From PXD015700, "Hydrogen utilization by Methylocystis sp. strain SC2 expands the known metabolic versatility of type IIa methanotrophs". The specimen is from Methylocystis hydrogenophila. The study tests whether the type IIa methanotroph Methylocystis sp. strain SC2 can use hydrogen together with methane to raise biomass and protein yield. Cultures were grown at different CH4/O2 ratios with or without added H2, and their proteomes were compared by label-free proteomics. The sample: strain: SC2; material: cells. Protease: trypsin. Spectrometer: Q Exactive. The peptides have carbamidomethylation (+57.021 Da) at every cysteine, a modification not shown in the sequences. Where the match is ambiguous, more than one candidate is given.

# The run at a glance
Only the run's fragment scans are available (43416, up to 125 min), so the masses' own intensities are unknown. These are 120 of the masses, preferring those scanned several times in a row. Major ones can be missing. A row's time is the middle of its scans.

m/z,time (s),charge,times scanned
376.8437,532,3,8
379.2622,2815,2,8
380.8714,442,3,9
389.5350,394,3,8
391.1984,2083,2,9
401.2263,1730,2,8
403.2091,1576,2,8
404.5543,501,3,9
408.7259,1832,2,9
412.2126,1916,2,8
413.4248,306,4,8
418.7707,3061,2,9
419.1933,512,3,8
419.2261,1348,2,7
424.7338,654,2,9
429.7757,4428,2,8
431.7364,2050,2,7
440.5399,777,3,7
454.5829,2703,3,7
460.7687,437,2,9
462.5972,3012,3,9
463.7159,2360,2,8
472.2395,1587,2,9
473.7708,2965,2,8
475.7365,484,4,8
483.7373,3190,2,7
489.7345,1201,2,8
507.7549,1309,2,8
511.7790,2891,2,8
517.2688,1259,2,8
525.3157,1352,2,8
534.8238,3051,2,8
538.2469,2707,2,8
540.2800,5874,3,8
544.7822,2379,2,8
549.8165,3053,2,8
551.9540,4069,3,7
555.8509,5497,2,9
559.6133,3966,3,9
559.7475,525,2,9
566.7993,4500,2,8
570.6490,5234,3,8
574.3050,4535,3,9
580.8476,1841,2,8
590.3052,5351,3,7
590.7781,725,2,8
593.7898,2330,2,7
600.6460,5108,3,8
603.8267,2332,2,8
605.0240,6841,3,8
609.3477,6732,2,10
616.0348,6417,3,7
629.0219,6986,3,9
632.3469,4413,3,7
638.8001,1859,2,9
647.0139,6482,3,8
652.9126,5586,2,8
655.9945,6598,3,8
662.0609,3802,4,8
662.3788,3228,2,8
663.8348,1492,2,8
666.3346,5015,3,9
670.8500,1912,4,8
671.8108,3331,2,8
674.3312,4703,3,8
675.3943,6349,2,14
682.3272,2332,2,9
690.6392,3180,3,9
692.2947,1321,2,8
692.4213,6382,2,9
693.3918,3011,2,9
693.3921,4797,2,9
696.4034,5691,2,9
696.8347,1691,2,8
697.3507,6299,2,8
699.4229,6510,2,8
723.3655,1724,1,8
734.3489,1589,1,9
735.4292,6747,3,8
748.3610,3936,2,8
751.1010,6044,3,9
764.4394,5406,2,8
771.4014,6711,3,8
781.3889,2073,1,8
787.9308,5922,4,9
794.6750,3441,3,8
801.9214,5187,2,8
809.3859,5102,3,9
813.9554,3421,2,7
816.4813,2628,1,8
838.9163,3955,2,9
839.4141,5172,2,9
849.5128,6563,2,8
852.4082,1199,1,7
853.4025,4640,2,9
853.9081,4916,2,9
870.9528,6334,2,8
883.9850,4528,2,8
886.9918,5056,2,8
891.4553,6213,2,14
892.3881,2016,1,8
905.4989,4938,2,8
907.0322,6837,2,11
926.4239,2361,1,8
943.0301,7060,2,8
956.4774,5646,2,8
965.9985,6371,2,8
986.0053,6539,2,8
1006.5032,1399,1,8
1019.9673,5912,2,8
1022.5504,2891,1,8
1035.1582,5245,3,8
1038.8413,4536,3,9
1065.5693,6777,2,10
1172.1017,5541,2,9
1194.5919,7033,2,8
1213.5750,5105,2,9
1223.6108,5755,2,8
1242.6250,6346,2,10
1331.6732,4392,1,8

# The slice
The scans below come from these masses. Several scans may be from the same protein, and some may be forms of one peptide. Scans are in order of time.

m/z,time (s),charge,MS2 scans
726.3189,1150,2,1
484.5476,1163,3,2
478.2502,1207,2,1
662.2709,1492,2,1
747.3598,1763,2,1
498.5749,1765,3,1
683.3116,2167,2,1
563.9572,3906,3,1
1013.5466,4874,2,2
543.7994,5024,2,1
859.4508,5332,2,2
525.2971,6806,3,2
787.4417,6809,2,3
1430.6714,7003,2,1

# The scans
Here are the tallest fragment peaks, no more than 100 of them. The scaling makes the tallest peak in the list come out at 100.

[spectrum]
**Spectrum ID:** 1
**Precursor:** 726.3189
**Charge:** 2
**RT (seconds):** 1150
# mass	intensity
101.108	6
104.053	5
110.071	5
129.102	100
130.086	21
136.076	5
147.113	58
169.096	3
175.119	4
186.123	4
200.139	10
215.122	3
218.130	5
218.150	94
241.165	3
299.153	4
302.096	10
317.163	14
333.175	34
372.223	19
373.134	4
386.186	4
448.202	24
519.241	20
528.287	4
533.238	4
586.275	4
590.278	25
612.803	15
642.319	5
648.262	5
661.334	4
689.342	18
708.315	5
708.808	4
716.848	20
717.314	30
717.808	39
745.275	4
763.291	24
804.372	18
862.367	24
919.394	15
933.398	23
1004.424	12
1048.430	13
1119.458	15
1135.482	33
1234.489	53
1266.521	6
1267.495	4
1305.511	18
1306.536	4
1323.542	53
Top candidate: KGMSEDDVAADDAK
Confidence in the match: 99%
Source protein: Sec-independent protein translocase protein TatA (tatA, A0A3G8M3N6, Methylocystis rosea)
Matched peaks:
147.113 → y1 +K
218.150 → y2 +A
333.175 → y3 +D
448.202 → y4 +D
519.241 → y5 +A
590.278 → y6 +A
689.342 → y7 +V
804.372 → y8 +D
919.394 → y9 +D
1048.430 → y10 +E
1135.482 → y11 +S
1266.521 → y12 +M
1323.542 → y13 +G
186.123 → b2 +KG
317.163 → b3 +M
533.238 → b5 +SE
648.262 → b6 +D
763.291 → b7 +D
862.367 → b8 +V
933.398 → b9 +A
1004.424 → b10 +A
1119.458 → b11 +D
1234.489 → b12 +D
1305.511 → b13 +A
129.102 → y1-H2O
130.086 → y1-NH3
200.139 → y2-H2O
169.096 → b2-NH3
299.153 → b3-H2O
386.186 → b4-H2O
745.275 → b7-H2O
101.108 → a1
717.314 → precursor-H2O++
717.808 → precursor-NH3++
302.096 → int(ADD)
373.134 → int(AADD)
104.053 → imm M

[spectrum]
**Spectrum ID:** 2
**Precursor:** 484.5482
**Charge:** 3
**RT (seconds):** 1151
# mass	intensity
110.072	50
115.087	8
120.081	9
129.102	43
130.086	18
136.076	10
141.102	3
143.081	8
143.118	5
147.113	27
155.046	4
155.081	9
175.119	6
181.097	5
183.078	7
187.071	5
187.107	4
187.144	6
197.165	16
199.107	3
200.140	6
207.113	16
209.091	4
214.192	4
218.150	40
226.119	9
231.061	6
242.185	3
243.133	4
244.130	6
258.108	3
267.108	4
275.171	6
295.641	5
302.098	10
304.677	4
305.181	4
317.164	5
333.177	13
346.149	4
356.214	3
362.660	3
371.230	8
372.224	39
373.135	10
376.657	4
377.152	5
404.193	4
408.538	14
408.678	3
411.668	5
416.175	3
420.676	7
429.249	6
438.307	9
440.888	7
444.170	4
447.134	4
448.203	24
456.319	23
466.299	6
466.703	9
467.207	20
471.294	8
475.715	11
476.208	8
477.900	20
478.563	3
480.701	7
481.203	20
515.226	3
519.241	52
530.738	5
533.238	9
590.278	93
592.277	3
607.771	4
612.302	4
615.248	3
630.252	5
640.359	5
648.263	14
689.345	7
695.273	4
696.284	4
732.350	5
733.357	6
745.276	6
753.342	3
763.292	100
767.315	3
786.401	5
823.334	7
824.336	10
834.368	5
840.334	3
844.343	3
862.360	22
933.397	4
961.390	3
The same neutral mass as scan 1, in a different charge state and at about the same time. Shared peaks include that scan's b9, y1, y2, y3, y4, y5, y6 and y7.
Top candidate: KGMSEDDVAADDAK
Confidence in the match: 99%
Source protein: Sec-independent protein translocase protein TatA (tatA, A0A3G8M3N6, Methylocystis rosea)
Matched peaks:
147.113 → y1 +K
218.150 → y2 +A
333.177 → y3 +D
448.203 → y4 +D
519.241 → y5 +A
590.278 → y6 +A
295.641 → y6++
689.345 → y7 +V
317.164 → b3 +KGM
404.193 → b4 +S
533.238 → b5 +E
648.263 → b6 +D
763.292 → b7 +D
862.360 → b8 +V
933.397 → b9 +A
467.207 → b9++
129.102 → y1-H2O
130.086 → y1-NH3
200.140 → y2-H2O
515.226 → b5-H2O
630.252 → b6-H2O
745.276 → b7-H2O
844.343 → b8-H2O
834.368 → a8
115.087 → int(AA-CO)
143.081 → int(AA)
187.071 → int(AD)
231.061 → int(DD)
258.108 → int(AAD)
302.098 → int(ADD)
373.135 → int(AADD)
447.134 → int(SEDD)

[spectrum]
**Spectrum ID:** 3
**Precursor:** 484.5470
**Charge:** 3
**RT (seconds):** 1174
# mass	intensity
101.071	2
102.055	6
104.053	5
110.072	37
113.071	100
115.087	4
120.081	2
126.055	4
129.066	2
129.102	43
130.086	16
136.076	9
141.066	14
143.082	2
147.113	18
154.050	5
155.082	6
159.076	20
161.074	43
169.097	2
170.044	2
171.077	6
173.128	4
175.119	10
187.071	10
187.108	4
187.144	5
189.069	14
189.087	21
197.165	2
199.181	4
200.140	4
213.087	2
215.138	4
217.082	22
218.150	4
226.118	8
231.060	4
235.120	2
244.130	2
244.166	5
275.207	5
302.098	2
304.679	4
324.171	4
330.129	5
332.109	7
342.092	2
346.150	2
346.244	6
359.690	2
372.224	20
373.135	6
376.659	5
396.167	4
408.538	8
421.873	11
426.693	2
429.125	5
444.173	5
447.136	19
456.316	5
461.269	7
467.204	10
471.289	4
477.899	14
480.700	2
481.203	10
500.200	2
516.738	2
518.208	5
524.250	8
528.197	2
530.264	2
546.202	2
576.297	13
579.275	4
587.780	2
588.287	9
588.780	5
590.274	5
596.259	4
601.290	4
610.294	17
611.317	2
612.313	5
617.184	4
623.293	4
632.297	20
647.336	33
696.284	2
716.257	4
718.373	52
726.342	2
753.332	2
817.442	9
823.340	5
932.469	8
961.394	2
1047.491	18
Top candidate: GMSEDDVAADDAKK
Confidence in the match: 99%
Source protein: Sec-independent protein translocase protein TatA (tatA, A0A3G8M3N6, Methylocystis rosea)
Matched peaks:
147.113 → y1 +K
275.207 → y2 +K
346.244 → y3 +A
461.269 → y4 +D
576.297 → y5 +D
647.336 → y6 +A
324.171 → y6++
718.373 → y7 +A
359.690 → y7++
817.442 → y8 +V
932.469 → y9 +D
1047.491 → y10 +D
524.250 → y10++
189.069 → b2 +GM
129.102 → y1-H2O
130.086 → y1-NH3
617.184 → b6-H2O
716.257 → b7-H2O
161.074 → a2
302.098 → int(ADD)
330.129 → int(DDV)
332.109 → int(SED)
373.135 → int(AADD)
447.136 → int(SEDD)
102.055 → imm E
104.053 → imm M

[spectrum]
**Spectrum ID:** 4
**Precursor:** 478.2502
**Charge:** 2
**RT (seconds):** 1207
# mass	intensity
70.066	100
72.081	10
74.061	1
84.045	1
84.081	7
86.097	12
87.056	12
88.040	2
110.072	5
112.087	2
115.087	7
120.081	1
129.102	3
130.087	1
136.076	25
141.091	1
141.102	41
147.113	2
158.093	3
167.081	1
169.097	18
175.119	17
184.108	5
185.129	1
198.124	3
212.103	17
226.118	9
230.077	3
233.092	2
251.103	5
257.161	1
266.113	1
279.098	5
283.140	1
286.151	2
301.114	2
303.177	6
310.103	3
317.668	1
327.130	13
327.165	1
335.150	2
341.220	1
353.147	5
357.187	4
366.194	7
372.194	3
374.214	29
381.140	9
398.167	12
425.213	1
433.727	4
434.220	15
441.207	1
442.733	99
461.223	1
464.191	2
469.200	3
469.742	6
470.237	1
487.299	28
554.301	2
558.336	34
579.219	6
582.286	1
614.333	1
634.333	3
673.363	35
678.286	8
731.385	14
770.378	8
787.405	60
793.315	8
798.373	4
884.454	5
Top candidate: APNDALAQR
Confidence in the match: 99%
Source protein: OmpA family protein (F7D13_08610, A0ABX6EHC2, Methylocystis rosea)
Matched peaks:
175.119 → y1 +R
303.177 → y2 +Q
374.214 → y3 +A
487.299 → y4 +L
558.336 → y5 +A
673.363 → y6 +D
787.405 → y7 +N
884.454 → y8 +P
442.733 → y8++
169.097 → b2 +AP
283.140 → b3 +N
398.167 → b4 +D
469.200 → b5 +A
582.286 → b6 +L
158.093 → y1-NH3
286.151 → y2-NH3
357.187 → y3-NH3
770.378 → y7-NH3
433.727 → y8-H2O++
434.220 → y8-NH3++
266.113 → b3-NH3
381.140 → b4-NH3
141.102 → a2
441.207 → a5
469.742 → precursor-NH3++
184.108 → int(PN-CO)
185.129 → int(AL)
212.103 → int(PN)
230.077 → int(ND)
301.114 → int(NDA)
327.130 → int(PND)
70.066 → imm P
84.045 → imm Q-NH3
86.097 → imm L/I
87.056 → imm N
88.040 → imm D
112.087 → imm R-NH3
Looks chimeric with: YDVDECR [z=2] - b2 279.098, y2 335.150, y3 464.191, y4 579.219, y5 678.286, y6 793.315

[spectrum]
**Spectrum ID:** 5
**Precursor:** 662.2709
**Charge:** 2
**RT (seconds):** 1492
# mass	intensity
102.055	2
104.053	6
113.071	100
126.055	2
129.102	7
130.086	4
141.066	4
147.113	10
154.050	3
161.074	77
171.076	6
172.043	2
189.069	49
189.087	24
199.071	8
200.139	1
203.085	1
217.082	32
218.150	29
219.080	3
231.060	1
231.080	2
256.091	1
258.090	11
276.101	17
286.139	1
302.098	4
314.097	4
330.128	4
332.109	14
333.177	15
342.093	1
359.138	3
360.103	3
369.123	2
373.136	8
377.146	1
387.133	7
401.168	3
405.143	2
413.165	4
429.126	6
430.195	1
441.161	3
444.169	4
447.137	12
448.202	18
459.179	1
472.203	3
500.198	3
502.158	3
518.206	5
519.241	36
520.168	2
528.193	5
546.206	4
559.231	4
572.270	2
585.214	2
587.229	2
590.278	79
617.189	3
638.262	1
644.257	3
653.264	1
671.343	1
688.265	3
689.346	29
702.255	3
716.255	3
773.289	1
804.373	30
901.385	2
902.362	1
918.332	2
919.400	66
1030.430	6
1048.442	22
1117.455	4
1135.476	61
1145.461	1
Relative to scan 3, the neutral mass is about 128.09 Da lighter. Shared peaks include that scan's b2 and y1. Shifted by that mass: that scan's y3 to 218.150 (y2 here), y4 to 333.177 (y3 here), y5 to 448.202 (y4 here), y6 to 519.241 (y5 here), y7 to 590.278 (y6 here).
Top candidate: GMSEDDVAADDAK
Confidence in the match: 99%
Source protein: Sec-independent protein translocase protein TatA (tatA, A0A3G8M3N6, Methylocystis rosea)
Matched peaks:
147.113 → y1 +K
218.150 → y2 +A
333.177 → y3 +D
448.202 → y4 +D
519.241 → y5 +A
590.278 → y6 +A
689.346 → y7 +V
804.373 → y8 +D
919.400 → y9 +D
1048.442 → y10 +E
1135.476 → y11 +S
189.069 → b2 +GM
276.101 → b3 +S
405.143 → b4 +E
520.168 → b5 +D
129.102 → y1-H2O
130.086 → y1-NH3
200.139 → y2-H2O
430.195 → y4-H2O
572.270 → y6-H2O
901.385 → y9-H2O
1030.430 → y10-H2O
1117.455 → y11-H2O
559.231 → y11-H2O++
258.090 → b3-H2O
387.133 → b4-H2O
502.158 → b5-H2O
617.189 → b6-H2O
716.255 → b7-H2O
161.074 → a2
377.146 → a4
653.264 → precursor-H2O++
189.087 → int(SE-CO)
199.071 → int(SE-H2O)
217.082 → int(SE)
219.080 → int(MS)
231.060 → int(DD)
286.139 → int(DVA)
302.098 → int(ADD)
314.097 → int(SED-H2O)
330.128 → int(DDV)
332.109 → int(SED)
342.093 → int(EDD-H2O)
360.103 → int(EDD)
373.136 → int(AADD)
401.168 → int(DDVA)
447.137 → int(SEDD)
102.055 → imm E
104.053 → imm M

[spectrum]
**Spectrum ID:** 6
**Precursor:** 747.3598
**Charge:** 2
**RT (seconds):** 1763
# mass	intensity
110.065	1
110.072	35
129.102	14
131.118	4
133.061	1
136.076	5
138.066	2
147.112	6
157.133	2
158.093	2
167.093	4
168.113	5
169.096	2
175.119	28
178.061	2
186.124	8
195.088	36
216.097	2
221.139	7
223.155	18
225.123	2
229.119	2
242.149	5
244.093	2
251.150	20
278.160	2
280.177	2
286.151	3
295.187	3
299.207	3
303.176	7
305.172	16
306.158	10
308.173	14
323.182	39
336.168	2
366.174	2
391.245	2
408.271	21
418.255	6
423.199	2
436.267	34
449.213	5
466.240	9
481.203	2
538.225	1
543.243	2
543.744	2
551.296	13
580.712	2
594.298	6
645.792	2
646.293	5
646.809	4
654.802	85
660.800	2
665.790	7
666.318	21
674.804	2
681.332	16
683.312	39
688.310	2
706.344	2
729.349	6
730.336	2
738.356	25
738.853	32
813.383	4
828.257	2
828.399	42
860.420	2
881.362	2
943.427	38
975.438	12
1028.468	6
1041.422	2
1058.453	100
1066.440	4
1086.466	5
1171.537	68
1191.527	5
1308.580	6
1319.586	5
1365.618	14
Top candidate: KGHIDDFSQYQR
Confidence in the match: 99%
Source protein: Alpha/beta hydrolase (F7D13_15525, A0ABX6EMH5, Methylocystis rosea)
Matched peaks:
175.119 → y1 +R
303.176 → y2 +Q
466.240 → y3 +Y
594.298 → y4 +Q
681.332 → y5 +S
828.399 → y6 +F
943.427 → y7 +D
1058.453 → y8 +D
1171.537 → y9 +I
654.802 → y10++ +H
1365.618 → y11 +G
683.312 → y11++
186.124 → b2 +KG
323.182 → b3 +H
436.267 → b4 +I
551.296 → b5 +D
666.318 → b6 +D
813.383 → b7 +F
158.093 → y1-NH3
286.151 → y2-NH3
449.213 → y3-NH3
1041.422 → y8-NH3
645.792 → y10-H2O++
646.293 → y10-NH3++
674.804 → y11-NH3++
168.113 → b2-H2O
169.096 → b2-NH3
305.172 → b3-H2O
306.158 → b3-NH3
418.255 → b4-H2O
295.187 → a3
408.271 → a4
738.356 → precursor-H2O++
738.853 → precursor-NH3++
167.093 → int(GH-CO)
195.088 → int(GH)
216.097 → int(SQ)
223.155 → int(HI-CO)
229.119 → int(ID)
251.150 → int(HI)
308.173 → int(GHI)
366.174 → int(HID)
423.199 → int(GHID)
481.203 → int(HIDD)
110.072 → imm H
136.076 → imm Y

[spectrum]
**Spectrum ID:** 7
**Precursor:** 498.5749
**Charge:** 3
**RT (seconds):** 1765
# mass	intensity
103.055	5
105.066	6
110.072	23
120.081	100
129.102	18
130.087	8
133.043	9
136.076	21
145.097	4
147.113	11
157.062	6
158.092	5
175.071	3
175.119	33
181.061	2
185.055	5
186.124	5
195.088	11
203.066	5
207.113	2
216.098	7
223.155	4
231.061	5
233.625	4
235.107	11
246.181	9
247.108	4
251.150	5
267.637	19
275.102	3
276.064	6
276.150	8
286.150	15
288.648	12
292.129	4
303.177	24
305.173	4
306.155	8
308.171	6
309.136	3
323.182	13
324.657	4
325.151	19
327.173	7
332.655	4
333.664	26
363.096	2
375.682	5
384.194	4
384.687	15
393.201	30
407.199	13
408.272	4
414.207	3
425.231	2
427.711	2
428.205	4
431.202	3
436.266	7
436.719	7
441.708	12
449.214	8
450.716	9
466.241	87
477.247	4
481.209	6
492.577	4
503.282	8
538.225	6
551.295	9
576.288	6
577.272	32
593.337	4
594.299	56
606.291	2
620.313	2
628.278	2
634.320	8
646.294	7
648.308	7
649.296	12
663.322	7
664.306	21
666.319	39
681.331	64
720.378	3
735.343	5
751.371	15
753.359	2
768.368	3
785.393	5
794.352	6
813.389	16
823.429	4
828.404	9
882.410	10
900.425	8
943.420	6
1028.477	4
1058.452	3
The same neutral mass as scan 6, in a different charge state and at about the same time. Recurring here: that scan's y1, y2, y3, y4, y5, y6, y7 and y8.
Top candidate: KGHIDDFSQYQR
Confidence in the match: 99%
Source protein: Alpha/beta hydrolase (F7D13_15525, A0ABX6EMH5, Methylocystis rosea)
Matched peaks:
175.119 → y1 +R
303.177 → y2 +Q
466.241 → y3 +Y
233.625 → y3++
594.299 → y4 +Q
681.331 → y5 +S
828.404 → y6 +F
943.420 → y7 +D
1058.452 → y8 +D
186.124 → b2 +KG
323.182 → b3 +H
436.266 → b4 +I
551.295 → b5 +D
276.150 → b5++
666.319 → b6 +D
333.664 → b6++
813.389 → b7 +F
407.199 → b7++
900.425 → b8 +S
450.716 → b8++
1028.477 → b9 +Q
158.092 → y1-NH3
286.150 → y2-NH3
449.214 → y3-NH3
576.288 → y4-H2O
577.272 → y4-NH3
663.322 → y5-H2O
664.306 → y5-NH3
332.655 → y5-NH3++
646.294 → y10-NH3++
305.173 → b3-H2O
306.155 → b3-NH3
267.637 → b5-NH3++
648.308 → b6-H2O
649.296 → b6-NH3
324.657 → b6-H2O++
325.151 → b6-NH3++
882.410 → b8-H2O
441.708 → b8-H2O++
408.272 → a4
785.393 → a7
492.577 → precursor-H2O+++
195.088 → int(GH)
203.066 → int(DD-CO)
207.113 → int(FS-CO)
216.098 → int(SQ)
223.155 → int(HI-CO)
231.061 → int(DD)
235.107 → int(FS)
251.150 → int(HI)
292.129 → int(QY)
308.171 → int(GHI)
110.072 → imm H
120.081 → imm F
136.076 → imm Y

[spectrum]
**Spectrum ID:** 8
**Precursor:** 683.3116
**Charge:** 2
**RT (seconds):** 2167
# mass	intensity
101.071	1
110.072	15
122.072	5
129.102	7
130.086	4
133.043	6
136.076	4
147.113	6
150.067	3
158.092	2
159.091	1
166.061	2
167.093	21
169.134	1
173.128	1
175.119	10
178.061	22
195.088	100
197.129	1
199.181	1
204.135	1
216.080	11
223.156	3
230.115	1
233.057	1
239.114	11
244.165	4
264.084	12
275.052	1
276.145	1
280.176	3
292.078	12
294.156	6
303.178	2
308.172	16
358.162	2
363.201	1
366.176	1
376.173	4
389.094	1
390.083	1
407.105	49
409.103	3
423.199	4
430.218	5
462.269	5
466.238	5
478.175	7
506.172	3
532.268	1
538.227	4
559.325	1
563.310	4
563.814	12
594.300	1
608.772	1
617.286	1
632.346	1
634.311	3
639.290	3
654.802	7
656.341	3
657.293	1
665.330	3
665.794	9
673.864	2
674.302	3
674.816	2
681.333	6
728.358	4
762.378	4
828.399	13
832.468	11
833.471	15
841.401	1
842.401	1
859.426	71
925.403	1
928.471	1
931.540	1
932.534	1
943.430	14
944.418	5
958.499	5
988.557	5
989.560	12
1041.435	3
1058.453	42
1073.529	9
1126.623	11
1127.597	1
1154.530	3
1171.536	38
Compared with scan 7, the neutral mass is about 128.09 Da lighter. The peaks in common include scan 7's y1, y2, y3, y4, y5, y6, y7 and y8. Shifted by that mass: scan 7's b3 to 195.088 (b2 here), b4 to 308.172 (b3 here), b5 to 423.199 (b4 here), b6 to 538.227 (b5 here).
Top candidate: GHIDDFSQYQR
Confidence in the match: 99%
Source protein: Alpha/beta hydrolase (F7D13_15525, A0ABX6EMH5, Methylocystis rosea)
Matched peaks:
175.119 → y1 +R
303.178 → y2 +Q
466.238 → y3 +Y
594.300 → y4 +Q
681.333 → y5 +S
828.399 → y6 +F
943.430 → y7 +D
1058.453 → y8 +D
1171.536 → y9 +I
654.802 → y10++ +H
195.088 → b2 +GH
308.172 → b3 +I
423.199 → b4 +D
538.227 → b5 +D
158.092 → y1-NH3
1041.435 → y8-NH3
167.093 → a2
280.176 → a3
674.302 → precursor-H2O++
366.176 → int(HID)
101.071 → imm Q
110.072 → imm H
136.076 → imm Y
Looks chimeric with: THHGVPVFNTVR [z=2] - b2 239.114, b3 376.173, y7 832.468, y8 931.540, y9 988.557

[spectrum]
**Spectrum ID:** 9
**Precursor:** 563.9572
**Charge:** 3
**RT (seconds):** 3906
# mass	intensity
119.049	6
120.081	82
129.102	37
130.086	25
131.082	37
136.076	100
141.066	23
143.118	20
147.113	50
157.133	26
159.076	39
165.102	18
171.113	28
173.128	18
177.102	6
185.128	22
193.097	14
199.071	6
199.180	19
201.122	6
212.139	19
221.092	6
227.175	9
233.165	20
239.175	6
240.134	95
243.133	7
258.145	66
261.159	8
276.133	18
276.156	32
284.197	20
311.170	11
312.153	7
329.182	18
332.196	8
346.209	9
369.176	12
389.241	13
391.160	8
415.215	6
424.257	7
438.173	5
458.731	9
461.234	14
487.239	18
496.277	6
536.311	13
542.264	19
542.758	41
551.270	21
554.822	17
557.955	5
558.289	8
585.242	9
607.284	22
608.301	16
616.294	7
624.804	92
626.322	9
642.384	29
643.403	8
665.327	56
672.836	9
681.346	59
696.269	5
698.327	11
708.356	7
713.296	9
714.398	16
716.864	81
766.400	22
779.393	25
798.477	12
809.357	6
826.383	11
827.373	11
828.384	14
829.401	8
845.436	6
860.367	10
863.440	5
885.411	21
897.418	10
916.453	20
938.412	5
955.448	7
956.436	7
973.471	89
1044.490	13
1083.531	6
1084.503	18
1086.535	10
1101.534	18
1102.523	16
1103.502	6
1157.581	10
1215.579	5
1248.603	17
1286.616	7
Top candidate: GTVALFQGHNEFIEK
Confidence in the match: 99%
Source protein: Alpha/beta hydrolase (F7D13_15525, A0ABX6EMH5, Methylocystis rosea)
Matched peaks:
147.113 → y1 +K
276.156 → y2 +E
389.241 → y3 +I
536.311 → y4 +F
779.393 → y6 +NE
916.453 → y7 +H
458.731 → y7++
973.471 → y8 +G
487.239 → y8++
1101.534 → y9 +Q
551.270 → y9++
1248.603 → y10 +F
624.804 → y10++
681.346 → y11++ +L
716.864 → y12++ +A
766.400 → y13++ +V
159.076 → b2 +GT
258.145 → b3 +V
329.182 → b4 +A
129.102 → y1-H2O
130.086 → y1-NH3
1083.531 → y9-H2O
1084.503 → y9-NH3
542.264 → y9-H2O++
542.758 → y9-NH3++
616.294 → y10-NH3++
672.836 → y11-NH3++
708.356 → y12-NH3++
141.066 → b2-H2O
240.134 → b3-H2O
311.170 → b4-H2O
424.257 → b5-H2O
131.082 → a2
557.955 → precursor-H2O+++
845.436 → precursor++
143.118 → int(VA-CO)
157.133 → int(AL-CO)
171.113 → int(VA)
173.128 → int(TV-CO)
185.128 → int(AL)
201.122 → int(TV)
233.165 → int(LF-CO)
243.133 → int(IE)
261.159 → int(LF)
276.133 → int(FQ)
284.197 → int(VAL)
332.196 → int(ALF)
391.160 → int(NEF)
438.173 → int(GHNE)
120.081 → imm F
558.289 → precursor-H2O+++ isotope

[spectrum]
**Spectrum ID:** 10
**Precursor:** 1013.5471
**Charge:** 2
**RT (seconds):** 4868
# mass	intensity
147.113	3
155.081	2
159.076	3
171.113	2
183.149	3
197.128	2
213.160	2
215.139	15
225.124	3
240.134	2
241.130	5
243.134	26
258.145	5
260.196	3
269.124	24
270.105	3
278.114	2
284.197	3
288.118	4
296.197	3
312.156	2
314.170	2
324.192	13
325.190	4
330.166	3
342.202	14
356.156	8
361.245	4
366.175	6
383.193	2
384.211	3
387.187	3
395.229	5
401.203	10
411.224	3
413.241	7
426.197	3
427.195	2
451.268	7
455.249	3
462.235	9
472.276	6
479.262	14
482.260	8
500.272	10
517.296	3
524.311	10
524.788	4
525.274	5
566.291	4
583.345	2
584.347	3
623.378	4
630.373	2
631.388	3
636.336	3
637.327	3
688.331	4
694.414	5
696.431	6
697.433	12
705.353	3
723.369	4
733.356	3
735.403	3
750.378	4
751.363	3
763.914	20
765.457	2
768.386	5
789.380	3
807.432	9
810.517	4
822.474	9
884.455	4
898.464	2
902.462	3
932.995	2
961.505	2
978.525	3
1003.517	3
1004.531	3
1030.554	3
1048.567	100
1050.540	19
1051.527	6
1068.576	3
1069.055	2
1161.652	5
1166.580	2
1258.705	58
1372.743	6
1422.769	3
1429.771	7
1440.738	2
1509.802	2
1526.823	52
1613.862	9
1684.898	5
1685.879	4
Top candidate: no confident match

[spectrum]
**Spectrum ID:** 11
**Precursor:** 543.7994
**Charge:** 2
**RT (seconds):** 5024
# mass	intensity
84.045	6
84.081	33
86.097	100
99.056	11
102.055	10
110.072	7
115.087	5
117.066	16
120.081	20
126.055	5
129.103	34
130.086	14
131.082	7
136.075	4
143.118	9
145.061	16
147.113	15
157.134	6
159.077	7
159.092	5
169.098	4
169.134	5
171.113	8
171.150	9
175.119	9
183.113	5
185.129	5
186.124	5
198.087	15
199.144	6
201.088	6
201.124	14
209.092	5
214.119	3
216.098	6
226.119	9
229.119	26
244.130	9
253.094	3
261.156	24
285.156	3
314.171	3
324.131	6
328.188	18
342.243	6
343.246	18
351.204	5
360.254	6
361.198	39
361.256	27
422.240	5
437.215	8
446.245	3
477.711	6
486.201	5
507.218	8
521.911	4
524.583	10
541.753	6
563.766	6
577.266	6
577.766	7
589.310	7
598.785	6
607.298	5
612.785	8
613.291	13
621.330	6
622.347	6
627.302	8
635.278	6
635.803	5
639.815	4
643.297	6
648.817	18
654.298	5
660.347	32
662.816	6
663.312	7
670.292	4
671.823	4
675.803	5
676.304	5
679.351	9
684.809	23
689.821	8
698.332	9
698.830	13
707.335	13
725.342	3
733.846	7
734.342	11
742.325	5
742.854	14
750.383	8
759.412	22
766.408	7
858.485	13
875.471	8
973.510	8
Top candidate: LDVVALDWR
Confidence in the match: 99%
Source protein: Alpha/beta hydrolase (F7D13_15525, A0ABX6EMH5, Methylocystis rosea)
Matched peaks:
175.119 → y1 +R
361.198 → y2 +W
589.310 → y4 +LD
660.347 → y5 +A
759.412 → y6 +V
858.485 → y7 +V
973.510 → y8 +D
229.119 → b2 +LD
328.188 → b3 +V
201.124 → a2
314.171 → int(DVV)
86.097 → imm L/I
159.092 → imm W

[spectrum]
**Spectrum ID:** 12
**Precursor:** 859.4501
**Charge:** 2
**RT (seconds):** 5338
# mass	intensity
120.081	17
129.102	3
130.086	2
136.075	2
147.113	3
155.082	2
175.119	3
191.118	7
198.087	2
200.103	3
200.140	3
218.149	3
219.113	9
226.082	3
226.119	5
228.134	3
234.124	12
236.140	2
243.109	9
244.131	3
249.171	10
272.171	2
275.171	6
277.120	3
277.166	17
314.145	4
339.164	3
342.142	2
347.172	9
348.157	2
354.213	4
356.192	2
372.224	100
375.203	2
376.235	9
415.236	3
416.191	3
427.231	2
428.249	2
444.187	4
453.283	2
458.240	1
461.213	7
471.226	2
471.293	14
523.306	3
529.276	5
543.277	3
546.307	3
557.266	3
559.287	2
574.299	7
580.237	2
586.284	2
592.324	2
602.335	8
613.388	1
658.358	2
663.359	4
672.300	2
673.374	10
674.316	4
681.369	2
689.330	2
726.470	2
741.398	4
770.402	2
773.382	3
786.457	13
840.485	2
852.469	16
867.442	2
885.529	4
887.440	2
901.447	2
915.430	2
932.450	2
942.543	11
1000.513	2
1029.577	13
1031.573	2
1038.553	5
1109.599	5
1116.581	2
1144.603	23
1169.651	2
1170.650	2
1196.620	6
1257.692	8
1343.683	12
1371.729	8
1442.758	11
Top candidate: FAQNLDSGVLAMVPGAK
Confidence in the match: 99%
Source protein: Alpha/beta hydrolase (F7D13_15525, A0ABX6EMH5, Methylocystis rosea)
Matched peaks:
147.113 → y1 +K
218.149 → y2 +A
275.171 → y3 +G
372.224 → y4 +P
471.293 → y5 +V
602.335 → y6 +M
673.374 → y7 +A
786.457 → y8 +L
885.529 → y9 +V
942.543 → y10 +G
1029.577 → y11 +S
1144.603 → y12 +D
1257.692 → y13 +L
1371.729 → y14 +N
219.113 → b2 +FA
347.172 → b3 +Q
461.213 → b4 +N
574.299 → b5 +L
689.330 → b6 +D
932.450 → b9 +SGV
1116.581 → b11 +LA
129.102 → y1-H2O
130.086 → y1-NH3
200.140 → y2-H2O
354.213 → y4-H2O
741.398 → y15-H2O++
444.187 → b4-NH3
557.266 → b5-NH3
672.300 → b6-NH3
915.430 → b9-NH3
191.118 → a2
546.307 → a5
155.082 → int(PG)
200.103 → int(AQ)
226.119 → int(PGA)
228.134 → int(NL)
243.109 → int(QN)
244.131 → int(SGV)
314.145 → int(AQN)
356.192 → int(QNL)
415.236 → int(VLAM)
427.231 → int(AQNL)
120.081 → imm F

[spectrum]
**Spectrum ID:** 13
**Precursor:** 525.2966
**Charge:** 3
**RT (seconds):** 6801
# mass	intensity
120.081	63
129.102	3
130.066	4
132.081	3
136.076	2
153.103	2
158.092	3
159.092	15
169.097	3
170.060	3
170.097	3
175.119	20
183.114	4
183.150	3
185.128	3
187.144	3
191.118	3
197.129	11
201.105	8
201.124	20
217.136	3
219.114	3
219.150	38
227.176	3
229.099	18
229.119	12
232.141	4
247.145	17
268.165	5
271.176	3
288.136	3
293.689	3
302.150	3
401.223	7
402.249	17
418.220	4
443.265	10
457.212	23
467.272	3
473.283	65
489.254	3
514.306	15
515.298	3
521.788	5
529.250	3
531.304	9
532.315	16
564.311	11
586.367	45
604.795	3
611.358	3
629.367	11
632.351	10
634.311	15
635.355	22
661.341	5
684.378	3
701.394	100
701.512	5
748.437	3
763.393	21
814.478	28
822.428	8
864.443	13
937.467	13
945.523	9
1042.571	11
Top candidate: FVLTAPMIDLANLR
Confidence in the match: 99%
Source protein: Alpha/beta hydrolase (F7D13_15525, A0ABX6EMH5, Methylocystis rosea)
Matched peaks:
175.119 → y1 +R
402.249 → y3 +NL
473.283 → y4 +A
586.367 → y5 +L
293.689 → y5++
701.394 → y6 +D
814.478 → y7 +I
945.523 → y8 +M
1042.571 → y9 +P
521.788 → y9++
247.145 → b2 +FV
532.315 → b5 +LTA
629.367 → b6 +P
158.092 → y1-NH3
271.176 → y2-NH3
443.265 → b4-H2O
514.306 → b5-H2O
611.358 → b6-H2O
219.150 → a2
169.097 → int(AP)
185.128 → int(LA)
201.105 → int(PM-CO)
201.124 → int(ID-CO)
229.099 → int(PM)
229.119 → int(ID)
457.212 → int(PMID)
120.081 → imm F

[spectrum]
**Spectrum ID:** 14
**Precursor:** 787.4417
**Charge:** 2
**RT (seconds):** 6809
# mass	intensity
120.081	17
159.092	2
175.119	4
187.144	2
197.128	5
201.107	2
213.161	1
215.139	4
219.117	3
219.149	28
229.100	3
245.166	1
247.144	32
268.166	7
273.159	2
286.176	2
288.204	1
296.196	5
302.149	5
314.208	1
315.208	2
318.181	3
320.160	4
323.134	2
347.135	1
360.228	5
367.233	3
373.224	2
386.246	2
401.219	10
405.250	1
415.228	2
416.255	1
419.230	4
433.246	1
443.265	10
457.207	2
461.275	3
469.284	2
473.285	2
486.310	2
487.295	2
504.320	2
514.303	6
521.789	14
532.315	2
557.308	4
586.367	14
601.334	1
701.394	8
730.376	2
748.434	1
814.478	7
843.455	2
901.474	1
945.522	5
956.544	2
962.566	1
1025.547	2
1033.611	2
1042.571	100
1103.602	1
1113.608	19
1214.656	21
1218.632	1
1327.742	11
Same neutral mass as scan 13, at another charge and at about the same time. Recurring here: that scan's y1, y4, y5, y6, y7, y8, y9 and y9++.
Top candidate: FVLTAPMIDLANLR
Confidence in the match: 99%
Source protein: Alpha/beta hydrolase (F7D13_15525, A0ABX6EMH5, Methylocystis rosea)
Matched peaks:
175.119 → y1 +R
288.204 → y2 +L
473.285 → y4 +AN
586.367 → y5 +L
701.394 → y6 +D
814.478 → y7 +I
945.522 → y8 +M
1042.571 → y9 +P
521.789 → y9++
1113.608 → y10 +A
557.308 → y10++
1214.656 → y11 +T
1327.742 → y12 +L
247.144 → b2 +FV
360.228 → b3 +L
461.275 → b4 +T
532.315 → b5 +A
1025.547 → y9-NH3
443.265 → b4-H2O
514.303 → b5-H2O
219.149 → a2
504.320 → a5
187.144 → int(LT-CO)
197.128 → int(LT-H2O)
201.107 → int(PM-CO)
213.161 → int(VL)
215.139 → int(LT)
229.100 → int(PM)
268.166 → int(LTA-H2O)
286.176 → int(LTA)
296.196 → int(VLT-H2O)
314.208 → int(VLT)
120.081 → imm F

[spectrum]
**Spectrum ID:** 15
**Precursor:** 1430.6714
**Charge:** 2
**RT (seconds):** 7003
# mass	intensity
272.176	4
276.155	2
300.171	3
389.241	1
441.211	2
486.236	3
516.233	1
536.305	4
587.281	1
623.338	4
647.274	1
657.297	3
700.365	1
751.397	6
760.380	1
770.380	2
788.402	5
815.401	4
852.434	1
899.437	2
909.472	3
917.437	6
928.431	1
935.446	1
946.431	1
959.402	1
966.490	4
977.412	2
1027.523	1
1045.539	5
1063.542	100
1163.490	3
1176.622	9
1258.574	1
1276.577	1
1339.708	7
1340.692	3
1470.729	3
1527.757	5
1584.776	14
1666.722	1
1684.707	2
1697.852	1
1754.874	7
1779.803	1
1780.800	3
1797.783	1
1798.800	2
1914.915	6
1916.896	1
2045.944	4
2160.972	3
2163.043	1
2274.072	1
Top candidate: WLADTLDMCGLGGMYIPGGTGASFIEK
Confidence in the match: 99%
Source protein: Alpha/beta hydrolase (F7D13_15525, A0ABX6EMH5, Methylocystis rosea)
Matched peaks:
276.155 → y2 +EK
389.241 → y3 +I
536.305 → y4 +F
623.338 → y5 +S
751.397 → y7 +GA
852.434 → y8 +T
909.472 → y9 +G
966.490 → y10 +G
1063.542 → y11 +P
1176.622 → y12 +I
1339.708 → y13 +Y
1470.729 → y14 +M
1527.757 → y15 +G
1584.776 → y16 +G
1697.852 → y17 +L
1754.874 → y18 +G
1914.915 → y19 +C
2045.944 → y20 +M
2160.972 → y21 +D
2274.072 → y22 +L
300.171 → b2 +WL
486.236 → b4 +AD
587.281 → b5 +T
700.365 → b6 +L
815.401 → b7 +D
946.431 → b8 +M
1163.490 → b10 +CG
1276.577 → b11 +L
1684.707 → b15
1797.783 → b16 +I
1045.539 → y11-H2O
928.431 → b8-H2O
1258.574 → b11-H2O
1666.722 → b15-H2O
1779.803 → b16-H2O
272.176 → a2
441.211 → int(PGGTGA)
1798.800 → b16 isotope

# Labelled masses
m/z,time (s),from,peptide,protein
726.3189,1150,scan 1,KGMSEDDVAADDAK,tatA
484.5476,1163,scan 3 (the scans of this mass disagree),GMSEDDVAADDAKK,tatA
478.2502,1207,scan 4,APNDALAQR,OmpA family protein (A0ABX6EHC2)
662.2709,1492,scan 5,GMSEDDVAADDAK,tatA
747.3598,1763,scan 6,KGHIDDFSQYQR,Alpha/beta hydrolase (A0ABX6EMH5)
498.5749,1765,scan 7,KGHIDDFSQYQR,Alpha/beta hydrolase (A0ABX6EMH5)
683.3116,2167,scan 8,GHIDDFSQYQR,Alpha/beta hydrolase (A0ABX6EMH5)
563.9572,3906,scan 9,GTVALFQGHNEFIEK,Alpha/beta hydrolase (A0ABX6EMH5)
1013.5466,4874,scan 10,unknown,-
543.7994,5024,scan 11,LDVVALDWR,Alpha/beta hydrolase (A0ABX6EMH5)
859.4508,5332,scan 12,FAQNLDSGVLAMVPGAK,Alpha/beta hydrolase (A0ABX6EMH5)
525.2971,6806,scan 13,FVLTAPMIDLANLR,Alpha/beta hydrolase (A0ABX6EMH5)
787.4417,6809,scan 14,FVLTAPMIDLANLR,Alpha/beta hydrolase (A0ABX6EMH5)
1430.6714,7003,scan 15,WLADTLDMCGLGGMYIPGGTGASFIEK,Alpha/beta hydrolase (A0ABX6EMH5)

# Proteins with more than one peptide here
- Scans 1, 2, 3 and 5: 3 peptides of Sec-independent protein translocase protein TatA (tatA, A0A3G8M3N6, Methylocystis rosea). These scans cover residues 42-56 of its 78 residues.
- Scans 6, 7, 8, 9, 11, 12, 13, 14 and 15: 7 peptides of Alpha/beta hydrolase (F7D13_15525, A0ABX6EMH5, Methylocystis rosea). These scans cover residues 42-56, 69-77, 91-102, 145-158, 165-191 and 270-286 of its 315 residues.